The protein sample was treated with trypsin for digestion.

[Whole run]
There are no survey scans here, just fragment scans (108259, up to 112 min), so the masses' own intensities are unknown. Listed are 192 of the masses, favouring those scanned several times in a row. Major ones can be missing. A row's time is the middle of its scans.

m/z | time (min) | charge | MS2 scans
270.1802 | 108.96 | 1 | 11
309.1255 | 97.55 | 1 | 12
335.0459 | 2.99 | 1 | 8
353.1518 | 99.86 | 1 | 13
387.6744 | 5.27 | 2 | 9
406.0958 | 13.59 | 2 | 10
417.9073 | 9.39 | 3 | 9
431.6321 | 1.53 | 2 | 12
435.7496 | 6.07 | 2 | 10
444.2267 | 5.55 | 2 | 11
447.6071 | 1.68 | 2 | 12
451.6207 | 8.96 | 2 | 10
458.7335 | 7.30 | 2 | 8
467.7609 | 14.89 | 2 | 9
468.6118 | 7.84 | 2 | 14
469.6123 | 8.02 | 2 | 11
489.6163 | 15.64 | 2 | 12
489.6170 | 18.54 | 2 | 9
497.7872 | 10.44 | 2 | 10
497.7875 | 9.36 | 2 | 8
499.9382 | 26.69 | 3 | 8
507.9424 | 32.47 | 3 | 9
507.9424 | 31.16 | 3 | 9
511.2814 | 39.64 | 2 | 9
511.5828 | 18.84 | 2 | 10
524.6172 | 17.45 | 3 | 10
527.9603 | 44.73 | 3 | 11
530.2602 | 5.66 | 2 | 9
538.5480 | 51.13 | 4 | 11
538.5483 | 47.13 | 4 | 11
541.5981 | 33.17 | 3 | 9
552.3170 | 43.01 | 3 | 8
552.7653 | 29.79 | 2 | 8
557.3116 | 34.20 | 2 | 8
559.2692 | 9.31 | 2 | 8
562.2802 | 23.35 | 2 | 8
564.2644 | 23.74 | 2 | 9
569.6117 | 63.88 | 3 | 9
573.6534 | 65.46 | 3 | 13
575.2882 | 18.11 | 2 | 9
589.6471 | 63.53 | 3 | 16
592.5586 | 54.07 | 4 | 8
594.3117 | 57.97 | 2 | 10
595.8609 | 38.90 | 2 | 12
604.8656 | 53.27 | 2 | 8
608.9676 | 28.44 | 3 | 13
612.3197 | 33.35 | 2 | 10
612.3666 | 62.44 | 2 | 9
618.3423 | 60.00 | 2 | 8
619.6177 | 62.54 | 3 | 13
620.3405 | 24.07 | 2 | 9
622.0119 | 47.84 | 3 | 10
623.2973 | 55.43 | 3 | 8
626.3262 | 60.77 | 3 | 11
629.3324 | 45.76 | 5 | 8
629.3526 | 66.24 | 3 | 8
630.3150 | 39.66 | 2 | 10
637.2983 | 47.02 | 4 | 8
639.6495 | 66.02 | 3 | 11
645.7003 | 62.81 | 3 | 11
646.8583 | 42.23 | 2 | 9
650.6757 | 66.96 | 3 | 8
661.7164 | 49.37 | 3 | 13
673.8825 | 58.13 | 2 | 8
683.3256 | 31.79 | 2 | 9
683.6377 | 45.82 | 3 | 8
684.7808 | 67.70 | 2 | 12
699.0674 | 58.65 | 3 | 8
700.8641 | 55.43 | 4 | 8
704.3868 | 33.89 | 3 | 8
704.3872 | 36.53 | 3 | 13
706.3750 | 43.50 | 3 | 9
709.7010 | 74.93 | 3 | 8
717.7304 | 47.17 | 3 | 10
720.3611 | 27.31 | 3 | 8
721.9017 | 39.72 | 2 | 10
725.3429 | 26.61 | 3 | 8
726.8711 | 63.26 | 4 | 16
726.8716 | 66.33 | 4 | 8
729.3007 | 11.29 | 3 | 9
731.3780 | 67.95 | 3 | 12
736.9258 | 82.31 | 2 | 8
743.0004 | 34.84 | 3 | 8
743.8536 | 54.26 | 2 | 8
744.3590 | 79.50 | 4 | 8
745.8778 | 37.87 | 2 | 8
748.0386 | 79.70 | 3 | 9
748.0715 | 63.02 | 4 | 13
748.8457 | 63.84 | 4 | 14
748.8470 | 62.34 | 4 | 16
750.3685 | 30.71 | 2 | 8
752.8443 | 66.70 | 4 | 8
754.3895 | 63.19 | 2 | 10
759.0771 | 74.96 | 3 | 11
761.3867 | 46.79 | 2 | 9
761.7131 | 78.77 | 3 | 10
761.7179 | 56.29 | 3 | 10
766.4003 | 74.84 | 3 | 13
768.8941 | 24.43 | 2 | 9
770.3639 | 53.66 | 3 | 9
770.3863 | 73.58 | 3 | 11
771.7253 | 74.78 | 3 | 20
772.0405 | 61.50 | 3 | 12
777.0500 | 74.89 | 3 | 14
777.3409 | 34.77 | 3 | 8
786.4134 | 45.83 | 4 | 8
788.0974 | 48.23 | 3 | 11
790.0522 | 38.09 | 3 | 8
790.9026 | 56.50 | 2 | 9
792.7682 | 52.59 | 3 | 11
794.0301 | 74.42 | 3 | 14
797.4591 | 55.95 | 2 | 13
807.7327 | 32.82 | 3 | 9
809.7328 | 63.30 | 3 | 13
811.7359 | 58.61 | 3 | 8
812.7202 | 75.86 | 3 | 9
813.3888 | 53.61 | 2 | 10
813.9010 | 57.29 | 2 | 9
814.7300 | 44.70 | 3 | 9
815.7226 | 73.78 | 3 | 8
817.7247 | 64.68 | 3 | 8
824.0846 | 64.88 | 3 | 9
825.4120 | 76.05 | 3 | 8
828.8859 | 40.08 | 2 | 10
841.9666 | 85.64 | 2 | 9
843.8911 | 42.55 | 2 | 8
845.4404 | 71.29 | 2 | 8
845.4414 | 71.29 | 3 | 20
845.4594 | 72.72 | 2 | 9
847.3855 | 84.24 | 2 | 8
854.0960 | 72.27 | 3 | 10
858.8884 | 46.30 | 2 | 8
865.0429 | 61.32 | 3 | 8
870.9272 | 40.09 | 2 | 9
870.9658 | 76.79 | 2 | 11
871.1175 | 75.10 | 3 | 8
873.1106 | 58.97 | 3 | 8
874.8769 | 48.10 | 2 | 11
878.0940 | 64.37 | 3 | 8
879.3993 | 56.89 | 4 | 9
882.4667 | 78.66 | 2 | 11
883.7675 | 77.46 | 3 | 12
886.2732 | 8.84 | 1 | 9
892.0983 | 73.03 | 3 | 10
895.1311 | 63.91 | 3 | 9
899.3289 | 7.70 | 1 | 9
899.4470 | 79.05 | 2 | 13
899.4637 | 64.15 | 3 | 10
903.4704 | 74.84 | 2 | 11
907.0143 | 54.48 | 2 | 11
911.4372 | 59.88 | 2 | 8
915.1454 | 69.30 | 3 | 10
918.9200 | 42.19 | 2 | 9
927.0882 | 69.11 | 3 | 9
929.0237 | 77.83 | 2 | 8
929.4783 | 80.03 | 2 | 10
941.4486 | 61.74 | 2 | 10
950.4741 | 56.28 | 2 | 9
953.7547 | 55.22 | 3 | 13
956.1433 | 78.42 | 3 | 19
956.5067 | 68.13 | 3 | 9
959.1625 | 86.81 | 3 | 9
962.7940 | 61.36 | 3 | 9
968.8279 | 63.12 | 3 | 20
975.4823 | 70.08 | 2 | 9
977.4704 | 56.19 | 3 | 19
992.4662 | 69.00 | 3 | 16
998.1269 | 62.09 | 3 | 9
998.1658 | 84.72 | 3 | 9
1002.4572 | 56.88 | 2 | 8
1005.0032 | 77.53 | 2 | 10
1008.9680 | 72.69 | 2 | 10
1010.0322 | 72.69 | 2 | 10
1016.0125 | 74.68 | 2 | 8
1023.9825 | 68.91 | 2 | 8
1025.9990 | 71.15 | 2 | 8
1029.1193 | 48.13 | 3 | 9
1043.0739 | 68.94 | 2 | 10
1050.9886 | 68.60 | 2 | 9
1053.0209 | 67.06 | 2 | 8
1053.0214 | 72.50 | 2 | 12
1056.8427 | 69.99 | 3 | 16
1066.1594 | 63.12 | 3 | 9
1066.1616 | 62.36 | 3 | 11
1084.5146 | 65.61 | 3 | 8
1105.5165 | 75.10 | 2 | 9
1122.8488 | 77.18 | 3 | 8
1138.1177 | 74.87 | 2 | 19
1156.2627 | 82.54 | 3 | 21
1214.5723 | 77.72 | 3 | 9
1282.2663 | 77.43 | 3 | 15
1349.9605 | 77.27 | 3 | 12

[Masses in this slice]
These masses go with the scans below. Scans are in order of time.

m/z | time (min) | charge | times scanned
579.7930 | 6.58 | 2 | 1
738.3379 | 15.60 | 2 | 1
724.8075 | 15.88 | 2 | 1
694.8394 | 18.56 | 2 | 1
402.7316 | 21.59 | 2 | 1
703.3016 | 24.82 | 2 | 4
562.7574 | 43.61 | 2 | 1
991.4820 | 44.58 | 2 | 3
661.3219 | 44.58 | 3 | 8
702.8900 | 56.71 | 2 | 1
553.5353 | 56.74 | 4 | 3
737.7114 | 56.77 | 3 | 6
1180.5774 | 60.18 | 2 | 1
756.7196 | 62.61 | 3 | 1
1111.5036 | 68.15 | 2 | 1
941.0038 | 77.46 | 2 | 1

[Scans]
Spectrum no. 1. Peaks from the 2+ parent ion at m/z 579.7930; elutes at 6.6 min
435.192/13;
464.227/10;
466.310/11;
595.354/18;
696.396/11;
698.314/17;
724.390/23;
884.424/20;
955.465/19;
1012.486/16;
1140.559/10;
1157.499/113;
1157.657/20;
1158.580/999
Peaks accounted for: b4 466.310, b5 595.354, b6 724.390, b7 884.424, b8 955.465, b9 1012.486, a6 696.396
Candidate sequences:
1) RVPLEEC(cam)AGK (confidence 90%)

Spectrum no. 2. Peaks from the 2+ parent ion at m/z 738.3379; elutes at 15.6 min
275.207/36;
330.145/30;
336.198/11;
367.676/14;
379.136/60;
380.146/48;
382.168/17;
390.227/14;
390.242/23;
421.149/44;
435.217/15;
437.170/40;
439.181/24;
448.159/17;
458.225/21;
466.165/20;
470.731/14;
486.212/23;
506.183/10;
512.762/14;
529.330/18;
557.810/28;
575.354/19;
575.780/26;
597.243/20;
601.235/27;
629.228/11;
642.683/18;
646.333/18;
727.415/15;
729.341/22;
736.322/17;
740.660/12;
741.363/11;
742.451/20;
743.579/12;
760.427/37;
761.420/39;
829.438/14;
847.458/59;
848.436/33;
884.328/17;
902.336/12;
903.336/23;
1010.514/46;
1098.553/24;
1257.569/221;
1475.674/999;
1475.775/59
Peaks accounted for: y2 275.207, y3 390.242, y7 760.427, y8 847.458, y9 1010.514, y11 1257.569, b3 379.136, b5 629.228, b8 902.336, y8-18 829.438, b4-18 448.159, b8-18 884.328, precursor-18(2+) 729.341, precursor 1475.674
Candidate sequences:
1) AFC(cam)SYSGEALDKK (confidence 99%)

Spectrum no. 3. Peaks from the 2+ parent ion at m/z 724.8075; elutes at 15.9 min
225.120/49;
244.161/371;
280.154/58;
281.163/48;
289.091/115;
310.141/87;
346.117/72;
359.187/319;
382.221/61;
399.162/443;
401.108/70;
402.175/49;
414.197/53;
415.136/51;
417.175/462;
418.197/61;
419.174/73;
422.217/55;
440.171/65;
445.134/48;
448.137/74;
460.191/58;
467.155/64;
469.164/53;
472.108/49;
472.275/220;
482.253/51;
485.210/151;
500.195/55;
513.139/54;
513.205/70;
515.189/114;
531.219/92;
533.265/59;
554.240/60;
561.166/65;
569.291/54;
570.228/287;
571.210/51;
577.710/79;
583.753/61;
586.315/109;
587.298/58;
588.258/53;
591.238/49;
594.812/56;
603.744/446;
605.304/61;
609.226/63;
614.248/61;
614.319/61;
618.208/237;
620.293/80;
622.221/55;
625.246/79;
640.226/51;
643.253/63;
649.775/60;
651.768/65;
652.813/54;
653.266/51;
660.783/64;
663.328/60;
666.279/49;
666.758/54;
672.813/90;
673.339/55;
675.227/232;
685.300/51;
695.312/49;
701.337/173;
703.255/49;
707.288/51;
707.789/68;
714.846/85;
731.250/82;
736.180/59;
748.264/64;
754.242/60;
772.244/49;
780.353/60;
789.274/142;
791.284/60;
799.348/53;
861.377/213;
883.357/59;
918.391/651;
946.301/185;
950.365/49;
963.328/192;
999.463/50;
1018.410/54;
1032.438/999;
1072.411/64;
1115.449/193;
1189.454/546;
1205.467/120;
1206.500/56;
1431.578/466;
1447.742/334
Peaks accounted for: nothing assigned
Candidate sequences: unidentified

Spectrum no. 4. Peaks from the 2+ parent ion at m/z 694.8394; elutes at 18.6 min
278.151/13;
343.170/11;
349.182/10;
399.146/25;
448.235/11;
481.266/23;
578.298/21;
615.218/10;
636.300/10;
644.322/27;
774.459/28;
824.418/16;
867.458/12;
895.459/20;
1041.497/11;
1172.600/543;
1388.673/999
Peaks accounted for: y2 278.151, y7 774.459, y11 1172.600, y12(2+) 644.322, b6 615.218, precursor 1388.673, ADR internal 343.170, DPDA internal 399.146
Candidate sequences:
1) TDPDADRVGIAMK (confidence 80%)
2) anything else (confidence 20%)

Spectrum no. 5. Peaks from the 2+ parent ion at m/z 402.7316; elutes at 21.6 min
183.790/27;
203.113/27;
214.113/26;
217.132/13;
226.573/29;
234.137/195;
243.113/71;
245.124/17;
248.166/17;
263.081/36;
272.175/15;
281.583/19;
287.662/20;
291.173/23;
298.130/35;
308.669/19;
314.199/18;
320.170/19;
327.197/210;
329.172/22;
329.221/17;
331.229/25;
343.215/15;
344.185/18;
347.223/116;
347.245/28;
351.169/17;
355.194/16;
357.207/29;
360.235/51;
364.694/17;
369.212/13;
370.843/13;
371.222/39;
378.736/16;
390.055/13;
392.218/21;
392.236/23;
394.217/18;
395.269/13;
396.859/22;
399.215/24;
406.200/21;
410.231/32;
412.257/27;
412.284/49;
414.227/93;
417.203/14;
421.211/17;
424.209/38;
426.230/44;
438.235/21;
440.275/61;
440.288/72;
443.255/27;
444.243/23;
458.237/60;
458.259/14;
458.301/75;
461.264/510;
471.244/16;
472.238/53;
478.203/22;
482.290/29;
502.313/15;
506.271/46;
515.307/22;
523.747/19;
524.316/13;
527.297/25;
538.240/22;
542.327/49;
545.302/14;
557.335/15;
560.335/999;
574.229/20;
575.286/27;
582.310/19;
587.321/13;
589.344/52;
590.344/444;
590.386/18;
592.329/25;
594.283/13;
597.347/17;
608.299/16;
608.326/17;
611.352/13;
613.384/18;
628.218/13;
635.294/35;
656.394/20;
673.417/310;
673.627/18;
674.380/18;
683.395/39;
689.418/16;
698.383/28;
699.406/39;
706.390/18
Peaks accounted for: y3 347.223, y4 461.264, y5 560.335, y6 673.417, b4 458.237, y4-18 443.255, y4-17 444.243, y5-18 542.327, y6-17 656.394, a2 217.132, precursor-17(2+) 394.217, LVN internal 327.197, VNIS internal 414.227
Candidate sequences:
1) MLVNISK (confidence 65%)
2) anything else (confidence 35%)

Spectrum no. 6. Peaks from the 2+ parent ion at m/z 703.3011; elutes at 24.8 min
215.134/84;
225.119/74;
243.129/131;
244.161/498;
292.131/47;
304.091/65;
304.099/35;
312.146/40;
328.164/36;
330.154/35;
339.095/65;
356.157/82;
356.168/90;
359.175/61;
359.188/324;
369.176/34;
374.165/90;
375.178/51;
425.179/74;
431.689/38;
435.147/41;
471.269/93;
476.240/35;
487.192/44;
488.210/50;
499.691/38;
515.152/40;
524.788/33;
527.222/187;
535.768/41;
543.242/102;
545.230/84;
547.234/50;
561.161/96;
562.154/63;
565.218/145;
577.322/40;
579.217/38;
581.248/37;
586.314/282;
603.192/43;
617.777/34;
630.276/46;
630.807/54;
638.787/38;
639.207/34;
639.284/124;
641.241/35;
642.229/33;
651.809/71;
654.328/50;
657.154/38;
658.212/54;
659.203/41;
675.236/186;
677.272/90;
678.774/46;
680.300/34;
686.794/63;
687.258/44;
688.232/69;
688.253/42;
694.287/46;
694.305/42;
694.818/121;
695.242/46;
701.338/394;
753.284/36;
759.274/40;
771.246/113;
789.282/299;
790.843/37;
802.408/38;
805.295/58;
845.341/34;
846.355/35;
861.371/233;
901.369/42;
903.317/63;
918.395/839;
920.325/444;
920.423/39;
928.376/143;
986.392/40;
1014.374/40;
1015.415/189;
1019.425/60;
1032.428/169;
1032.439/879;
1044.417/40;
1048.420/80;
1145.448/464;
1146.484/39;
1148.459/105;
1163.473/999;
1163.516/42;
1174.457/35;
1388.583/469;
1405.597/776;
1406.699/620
Peaks accounted for: y2 244.161, y3 359.188, y5 586.314, y6 701.338, y7 861.371, y8 918.395, y9 1032.439, y10 1163.473, y11(2+) 638.787, b2 243.129, b3 374.165, b4 488.210, b5 545.230, y8-17 901.369, y9-17 1015.415, y10-18 1145.448, y11-17(2+) 630.276, b2-18 225.119, b3-18 356.168, b5-18 527.222, b6-18 687.258, b6-17 688.253, a2 215.134, precursor-18(2+) 694.305, precursor 1405.597
Candidate sequences:
1) ELMNGC(cam)DNLDPK (confidence 99%)

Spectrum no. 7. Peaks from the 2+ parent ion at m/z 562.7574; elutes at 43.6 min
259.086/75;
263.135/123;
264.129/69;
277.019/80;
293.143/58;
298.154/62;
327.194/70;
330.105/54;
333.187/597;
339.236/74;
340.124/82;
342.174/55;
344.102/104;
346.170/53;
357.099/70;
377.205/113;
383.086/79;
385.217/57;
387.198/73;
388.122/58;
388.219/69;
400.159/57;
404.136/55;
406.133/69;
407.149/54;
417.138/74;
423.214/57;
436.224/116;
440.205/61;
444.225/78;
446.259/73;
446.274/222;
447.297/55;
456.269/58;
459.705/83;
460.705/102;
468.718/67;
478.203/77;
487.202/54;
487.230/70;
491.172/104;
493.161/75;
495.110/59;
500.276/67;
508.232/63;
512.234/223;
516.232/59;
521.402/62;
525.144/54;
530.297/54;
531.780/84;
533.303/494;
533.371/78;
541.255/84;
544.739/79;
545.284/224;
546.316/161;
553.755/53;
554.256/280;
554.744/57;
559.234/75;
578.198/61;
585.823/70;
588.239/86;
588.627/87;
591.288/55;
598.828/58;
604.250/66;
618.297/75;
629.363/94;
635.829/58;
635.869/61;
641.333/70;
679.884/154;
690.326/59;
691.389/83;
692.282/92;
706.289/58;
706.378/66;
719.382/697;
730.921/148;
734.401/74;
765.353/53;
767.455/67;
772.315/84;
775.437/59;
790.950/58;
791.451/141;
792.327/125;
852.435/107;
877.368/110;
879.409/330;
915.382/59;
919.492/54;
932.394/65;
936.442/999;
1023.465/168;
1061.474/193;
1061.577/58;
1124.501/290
Peaks accounted for: y2 333.187, y3 446.274, y4 533.303, y5 719.382, y6 879.409, y6(2+) 440.205, y7 936.442, y7(2+) 468.718, y8 1023.465, y8(2+) 512.234, b4 406.133, b7 792.327, y7-18(2+) 459.705, b4-18 388.122, precursor-18(2+) 553.755, precursor 1124.501, WSL internal 387.198, GC(cam)W internal 404.136
Candidate sequences:
1) TSGC(cam)WSLWK (confidence 99%)

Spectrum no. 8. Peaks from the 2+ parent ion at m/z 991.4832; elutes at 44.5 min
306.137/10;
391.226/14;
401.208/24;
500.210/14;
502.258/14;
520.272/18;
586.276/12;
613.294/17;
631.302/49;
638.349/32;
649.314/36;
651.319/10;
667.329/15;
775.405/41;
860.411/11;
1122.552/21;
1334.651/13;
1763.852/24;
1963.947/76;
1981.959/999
Peaks accounted for: y6 638.349, y7 775.405, y10 1122.552, y12(2+) 667.329, y16 1763.852, b5 520.272, b6 649.314, b8 860.411, b5-18 502.258, b6-18 631.302, precursor 1981.959
Candidate sequences:
1) FASLTEPNPSYHGVSFTK (confidence 90%)

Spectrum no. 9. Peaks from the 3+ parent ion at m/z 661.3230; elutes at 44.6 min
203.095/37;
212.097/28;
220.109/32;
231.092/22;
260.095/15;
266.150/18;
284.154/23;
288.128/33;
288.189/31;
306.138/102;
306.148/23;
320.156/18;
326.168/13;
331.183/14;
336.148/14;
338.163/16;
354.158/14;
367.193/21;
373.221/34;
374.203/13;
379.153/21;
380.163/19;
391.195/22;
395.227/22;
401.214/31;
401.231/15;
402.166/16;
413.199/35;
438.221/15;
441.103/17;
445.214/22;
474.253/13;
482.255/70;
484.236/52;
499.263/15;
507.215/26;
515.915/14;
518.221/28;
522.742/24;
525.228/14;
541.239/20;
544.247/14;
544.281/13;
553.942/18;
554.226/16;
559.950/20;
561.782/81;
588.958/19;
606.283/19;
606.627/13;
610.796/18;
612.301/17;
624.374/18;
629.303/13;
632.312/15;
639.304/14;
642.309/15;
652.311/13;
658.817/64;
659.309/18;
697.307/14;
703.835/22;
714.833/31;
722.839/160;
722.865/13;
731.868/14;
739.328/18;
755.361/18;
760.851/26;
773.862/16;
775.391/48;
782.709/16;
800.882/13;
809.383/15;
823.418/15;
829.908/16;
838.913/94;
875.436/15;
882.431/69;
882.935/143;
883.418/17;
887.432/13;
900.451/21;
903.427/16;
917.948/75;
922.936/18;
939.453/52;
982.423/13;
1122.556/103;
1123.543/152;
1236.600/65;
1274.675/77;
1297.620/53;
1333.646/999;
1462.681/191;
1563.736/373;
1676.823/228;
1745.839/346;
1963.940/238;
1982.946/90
Peaks accounted for: y3 395.227, y4 482.255, y10 1122.556, y10(2+) 561.782, y11 1236.600, y12 1333.646, y13 1462.681, y14 1563.736, y15 1676.823, y15(2+) 838.913, y16(2+) 882.431, y17(2+) 917.948, y17(3+) 612.301, y12-17(2+) 658.817, y13-18(2+) 722.839, y14-17(2+) 773.862, y15-18(2+) 829.908, y16-18 1745.839, b4-18 401.214, b9-18 939.453, GVSF internal 391.195, y16(2+) 13C 882.935
Candidate sequences:
1) FASLTEPNPSYHGVSFTK (confidence 99%)

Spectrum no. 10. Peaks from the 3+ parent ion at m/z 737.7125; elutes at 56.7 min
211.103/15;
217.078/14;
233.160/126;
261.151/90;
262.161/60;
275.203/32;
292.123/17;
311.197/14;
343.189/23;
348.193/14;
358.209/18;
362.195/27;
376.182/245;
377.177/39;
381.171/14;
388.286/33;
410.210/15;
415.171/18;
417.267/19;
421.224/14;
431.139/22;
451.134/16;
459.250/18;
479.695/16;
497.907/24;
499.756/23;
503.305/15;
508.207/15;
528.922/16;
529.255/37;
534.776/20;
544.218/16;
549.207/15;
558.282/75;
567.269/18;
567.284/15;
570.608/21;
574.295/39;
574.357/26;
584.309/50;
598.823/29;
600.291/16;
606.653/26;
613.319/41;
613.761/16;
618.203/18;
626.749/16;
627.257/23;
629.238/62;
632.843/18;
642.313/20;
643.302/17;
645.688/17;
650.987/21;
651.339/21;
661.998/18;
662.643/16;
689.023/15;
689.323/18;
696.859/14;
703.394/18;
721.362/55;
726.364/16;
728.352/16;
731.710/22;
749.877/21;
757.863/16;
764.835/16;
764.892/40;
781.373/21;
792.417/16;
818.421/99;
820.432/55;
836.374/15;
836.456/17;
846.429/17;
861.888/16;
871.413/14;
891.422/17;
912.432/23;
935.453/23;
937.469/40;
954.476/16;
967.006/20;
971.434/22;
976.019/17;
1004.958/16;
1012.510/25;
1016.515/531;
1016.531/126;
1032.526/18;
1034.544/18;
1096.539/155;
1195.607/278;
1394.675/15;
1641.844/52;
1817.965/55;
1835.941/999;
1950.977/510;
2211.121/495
Peaks accounted for: y2 275.203, y3 388.286, y5 574.357, y6 703.394, y7 818.421, y9 1016.531, y13(2+) 764.892, y14 1641.844, y16 1835.941, y17 1950.977, y18(2+) 1032.526, b3 376.182, b7 820.432, b9 1096.539, b10 1195.607, b16(2+) 912.432, y6-18(2+) 343.189, y9-18(2+) 499.756, y16-18 1817.965, y17-18(2+) 967.006, a2 233.160, a3 348.193, precursor-18(3+) 731.710, precursor 2211.121, DEAD internal 431.139, PPLHE internal 574.295, PTDEAD internal 629.238, PPLHEF internal 721.362
Candidate sequences:
1) FLDPPLHEFVPTDEADIKK (confidence 99%)

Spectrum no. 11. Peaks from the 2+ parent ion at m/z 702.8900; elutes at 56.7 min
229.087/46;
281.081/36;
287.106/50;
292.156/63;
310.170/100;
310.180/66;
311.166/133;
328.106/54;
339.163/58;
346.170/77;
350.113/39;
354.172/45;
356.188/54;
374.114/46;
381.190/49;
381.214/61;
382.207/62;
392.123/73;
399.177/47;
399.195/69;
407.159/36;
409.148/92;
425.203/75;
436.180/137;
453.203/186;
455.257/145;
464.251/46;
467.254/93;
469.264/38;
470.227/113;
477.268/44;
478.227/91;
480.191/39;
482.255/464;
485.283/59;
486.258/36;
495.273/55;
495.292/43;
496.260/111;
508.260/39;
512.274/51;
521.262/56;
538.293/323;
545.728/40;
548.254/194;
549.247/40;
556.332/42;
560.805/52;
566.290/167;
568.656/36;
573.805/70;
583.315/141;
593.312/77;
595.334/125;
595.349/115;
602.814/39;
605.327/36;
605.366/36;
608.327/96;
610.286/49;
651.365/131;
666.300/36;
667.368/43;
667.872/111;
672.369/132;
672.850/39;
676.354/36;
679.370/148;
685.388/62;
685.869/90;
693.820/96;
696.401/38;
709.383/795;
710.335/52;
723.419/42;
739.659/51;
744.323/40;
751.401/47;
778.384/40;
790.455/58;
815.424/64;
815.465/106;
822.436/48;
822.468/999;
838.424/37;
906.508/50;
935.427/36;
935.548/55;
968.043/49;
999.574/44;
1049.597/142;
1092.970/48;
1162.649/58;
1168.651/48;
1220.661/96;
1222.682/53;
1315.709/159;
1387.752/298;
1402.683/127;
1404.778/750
Peaks accounted for: y2 310.180, y3 381.214, y4 482.255, y5 595.349, y6 709.383, y7 822.468, y8 935.548, y9 1049.597, y11 1220.661, y12(2+) 667.368, b4 356.188, b5 470.227, b6 583.315, b7 696.401, y4-18 464.251, y10-17(2+) 573.805, y12-18 1315.709, b4-17 339.163, b5-17 453.203, b6-17 566.290, b7-17 679.370, b9-17 906.508, precursor 1404.778, LGNN internal 399.195, NNLI internal 455.257
Candidate sequences:
1) ALGNNLINLTAYK (confidence 99%)

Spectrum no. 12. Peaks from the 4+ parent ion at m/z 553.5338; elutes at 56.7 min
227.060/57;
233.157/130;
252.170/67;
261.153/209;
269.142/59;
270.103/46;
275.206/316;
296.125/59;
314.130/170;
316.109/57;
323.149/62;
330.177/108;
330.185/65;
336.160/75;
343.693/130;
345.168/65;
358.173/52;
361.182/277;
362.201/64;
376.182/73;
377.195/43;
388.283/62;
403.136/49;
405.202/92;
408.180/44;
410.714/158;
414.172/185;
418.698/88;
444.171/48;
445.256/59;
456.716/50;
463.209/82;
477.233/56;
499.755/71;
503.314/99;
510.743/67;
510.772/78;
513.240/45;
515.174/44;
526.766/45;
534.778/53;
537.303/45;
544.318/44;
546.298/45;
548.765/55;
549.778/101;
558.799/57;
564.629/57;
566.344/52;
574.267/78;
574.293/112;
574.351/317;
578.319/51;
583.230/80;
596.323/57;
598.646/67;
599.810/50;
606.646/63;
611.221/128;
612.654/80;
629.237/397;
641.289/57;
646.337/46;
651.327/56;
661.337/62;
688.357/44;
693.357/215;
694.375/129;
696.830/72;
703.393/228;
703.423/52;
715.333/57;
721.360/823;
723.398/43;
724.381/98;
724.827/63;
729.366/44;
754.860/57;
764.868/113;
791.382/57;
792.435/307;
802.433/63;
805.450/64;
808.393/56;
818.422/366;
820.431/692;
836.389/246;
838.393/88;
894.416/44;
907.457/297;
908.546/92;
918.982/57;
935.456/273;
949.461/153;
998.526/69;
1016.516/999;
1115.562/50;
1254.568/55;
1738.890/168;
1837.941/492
Same neutral mass as scan 10, in a different charge state and at about the same time. Recurring here: scan 10's b3, b7, y2, y3, y5, y6, y7 and y9.
Peaks accounted for: y2 275.206, y3 388.283, y4 503.314, y5 574.351, y6 703.393, y7 818.422, y9 1016.516, y13(2+) 764.868, y15 1738.890, y16(3+) 612.654, b2 261.153, b3 376.182, b7 820.431, b7(2+) 410.714, b8 949.461, b9(2+) 548.765, b13(2+) 754.860, y6-17(2+) 343.693, y9-18 998.526, y9-18(2+) 499.755, y10-17(2+) 549.778, b3-18 358.173, b7-18 802.433, b12-18(2+) 688.357, a7 792.435, PTD internal 314.130, DEA internal 316.109, HEF internal 414.172, HEFV internal 513.240, PPLHE internal 574.293, PTDEAD internal 629.237, PPLHEF internal 721.360
Candidate sequences:
1) FLDPPLHEFVPTDEADIKK (confidence 99%)

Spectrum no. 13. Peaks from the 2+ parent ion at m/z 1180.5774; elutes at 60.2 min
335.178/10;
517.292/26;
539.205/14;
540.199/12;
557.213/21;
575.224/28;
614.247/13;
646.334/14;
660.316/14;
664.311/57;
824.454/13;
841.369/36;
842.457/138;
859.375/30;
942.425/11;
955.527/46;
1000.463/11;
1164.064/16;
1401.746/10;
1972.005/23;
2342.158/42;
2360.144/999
Peaks accounted for: y4 517.292, y5 646.334, y7 842.457, y8 955.527, y19 1972.005, b6 575.224, b9 859.375, y7-18 824.454, b6-18 557.213, b7-18 614.247, b9-18 841.369
Candidate sequences:
1) EDGSSVGNITGSSDVLPVEEQLK (confidence 90%)

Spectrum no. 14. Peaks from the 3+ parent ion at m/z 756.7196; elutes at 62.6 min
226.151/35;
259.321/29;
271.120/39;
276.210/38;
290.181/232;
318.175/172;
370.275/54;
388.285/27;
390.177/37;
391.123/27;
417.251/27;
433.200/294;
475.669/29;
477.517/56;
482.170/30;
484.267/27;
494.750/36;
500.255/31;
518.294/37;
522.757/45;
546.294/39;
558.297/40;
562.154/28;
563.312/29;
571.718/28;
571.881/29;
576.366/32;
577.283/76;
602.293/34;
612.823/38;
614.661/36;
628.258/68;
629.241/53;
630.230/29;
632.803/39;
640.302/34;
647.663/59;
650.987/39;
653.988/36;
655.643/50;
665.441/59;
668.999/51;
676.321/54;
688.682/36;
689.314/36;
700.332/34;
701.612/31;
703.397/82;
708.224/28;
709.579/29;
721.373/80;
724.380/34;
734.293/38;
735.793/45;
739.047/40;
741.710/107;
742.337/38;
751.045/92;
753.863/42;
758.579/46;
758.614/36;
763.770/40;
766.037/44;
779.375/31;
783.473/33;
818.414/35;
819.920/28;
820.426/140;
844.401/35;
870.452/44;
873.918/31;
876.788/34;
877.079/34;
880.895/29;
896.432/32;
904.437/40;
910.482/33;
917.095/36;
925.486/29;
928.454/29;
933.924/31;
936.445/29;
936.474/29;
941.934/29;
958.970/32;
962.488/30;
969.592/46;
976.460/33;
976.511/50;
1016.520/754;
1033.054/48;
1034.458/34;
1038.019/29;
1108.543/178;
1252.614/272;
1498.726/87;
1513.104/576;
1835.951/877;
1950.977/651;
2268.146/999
Peaks accounted for: y3 388.285, y6 703.397, y7 818.414, y9 1016.520, y10(2+) 558.297, y16 1835.951, y17 1950.977, b2 318.175, b3 433.200, b9(2+) 577.283, b10 1252.614, y9-17(2+) 500.255, b8-18(2+) 494.750, a2 290.181, precursor-17(3+) 751.045, precursor 2268.146, PTDEAD internal 629.241
Candidate sequences:
1) (cam)-FLDPPLHEFVPTDEADIKK (confidence 40%)
2) anything else (confidence 60%)

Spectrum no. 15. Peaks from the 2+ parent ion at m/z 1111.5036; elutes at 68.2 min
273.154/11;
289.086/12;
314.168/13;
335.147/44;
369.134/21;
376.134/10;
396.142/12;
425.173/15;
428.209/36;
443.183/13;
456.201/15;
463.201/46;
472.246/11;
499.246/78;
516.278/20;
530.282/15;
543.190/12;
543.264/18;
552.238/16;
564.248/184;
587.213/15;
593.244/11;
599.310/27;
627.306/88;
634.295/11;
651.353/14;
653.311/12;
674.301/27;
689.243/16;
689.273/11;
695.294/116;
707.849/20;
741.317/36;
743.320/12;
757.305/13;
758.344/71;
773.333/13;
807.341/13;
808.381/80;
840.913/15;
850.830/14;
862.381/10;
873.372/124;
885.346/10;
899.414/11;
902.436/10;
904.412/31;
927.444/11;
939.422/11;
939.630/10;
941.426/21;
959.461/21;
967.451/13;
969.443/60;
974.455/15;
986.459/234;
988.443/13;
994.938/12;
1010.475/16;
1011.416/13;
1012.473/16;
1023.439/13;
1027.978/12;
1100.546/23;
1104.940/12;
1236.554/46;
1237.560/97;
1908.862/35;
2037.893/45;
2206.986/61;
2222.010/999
Peaks accounted for: y2 335.147, y3 463.201, y4 564.248, y5 695.294, y6 808.381, y7 939.422, y8 1010.475, y10 1236.554, y14(2+) 862.381, y16 1908.862, y17 2037.893, b3 314.168, b4 428.209, b5 499.246, b6 627.306, b7 758.344, b8 873.372, b9 986.459, b7-17 741.317, b9-17 969.443, a6 599.310, precursor 2222.010, ENAQ internal 443.183
Candidate sequences:
1) AIENAQMDIPEAMLMTQC(cam)R (confidence 99%)

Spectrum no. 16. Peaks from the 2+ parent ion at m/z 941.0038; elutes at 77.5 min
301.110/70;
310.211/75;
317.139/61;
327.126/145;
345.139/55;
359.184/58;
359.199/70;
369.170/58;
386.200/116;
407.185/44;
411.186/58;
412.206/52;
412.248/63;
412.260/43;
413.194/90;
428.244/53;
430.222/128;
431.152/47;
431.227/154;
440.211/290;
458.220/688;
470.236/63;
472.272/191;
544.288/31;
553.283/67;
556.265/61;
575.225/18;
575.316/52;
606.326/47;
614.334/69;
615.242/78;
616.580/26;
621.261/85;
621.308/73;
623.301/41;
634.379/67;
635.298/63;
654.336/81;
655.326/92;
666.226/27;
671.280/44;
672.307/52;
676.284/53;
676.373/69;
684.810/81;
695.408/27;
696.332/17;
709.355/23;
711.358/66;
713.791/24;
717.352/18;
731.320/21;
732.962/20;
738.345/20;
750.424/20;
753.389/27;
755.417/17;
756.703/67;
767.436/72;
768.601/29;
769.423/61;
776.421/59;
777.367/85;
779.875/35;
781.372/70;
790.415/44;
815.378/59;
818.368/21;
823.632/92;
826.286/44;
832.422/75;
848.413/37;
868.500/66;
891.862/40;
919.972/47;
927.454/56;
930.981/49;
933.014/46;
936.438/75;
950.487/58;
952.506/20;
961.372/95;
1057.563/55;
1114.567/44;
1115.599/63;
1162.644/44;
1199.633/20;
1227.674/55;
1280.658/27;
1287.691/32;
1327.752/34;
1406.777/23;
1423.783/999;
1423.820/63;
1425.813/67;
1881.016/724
Peaks accounted for: y4 472.272, y6 676.373, y7 790.415, y10 1057.563, y11 1114.567, y12 1227.674, y12(2+) 614.334, y14 1423.783, b4 345.139, b5 458.220, b7 654.336, b8 767.436, y14-17 1406.777, b4-18 327.126, b5-18 440.211, IPV internal 310.211
Candidate sequences:
1) AGDTIPVLGPLGNGFPVEK (confidence 90%)

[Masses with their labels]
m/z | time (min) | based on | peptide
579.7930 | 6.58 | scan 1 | RVPLEEC(cam)AGK
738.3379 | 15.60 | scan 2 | AFC(cam)SYSGEALDKK
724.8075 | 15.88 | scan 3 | unknown
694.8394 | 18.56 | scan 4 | TDPDADRVGIAMK (uncertain)
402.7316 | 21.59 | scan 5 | MLVNISK (uncertain)
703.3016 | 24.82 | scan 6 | ELMNGC(cam)DNLDPK
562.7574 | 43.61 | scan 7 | TSGC(cam)WSLWK
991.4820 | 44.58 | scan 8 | FASLTEPNPSYHGVSFTK
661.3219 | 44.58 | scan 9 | FASLTEPNPSYHGVSFTK
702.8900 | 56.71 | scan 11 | ALGNNLINLTAYK
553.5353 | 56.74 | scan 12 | FLDPPLHEFVPTDEADIKK
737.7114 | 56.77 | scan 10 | FLDPPLHEFVPTDEADIKK
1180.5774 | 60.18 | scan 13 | EDGSSVGNITGSSDVLPVEEQLK
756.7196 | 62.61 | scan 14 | (cam)-FLDPPLHEFVPTDEADIKK (only a guess)
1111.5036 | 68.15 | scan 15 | AIENAQMDIPEAMLMTQC(cam)R
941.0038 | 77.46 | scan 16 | AGDTIPVLGPLGNGFPVEK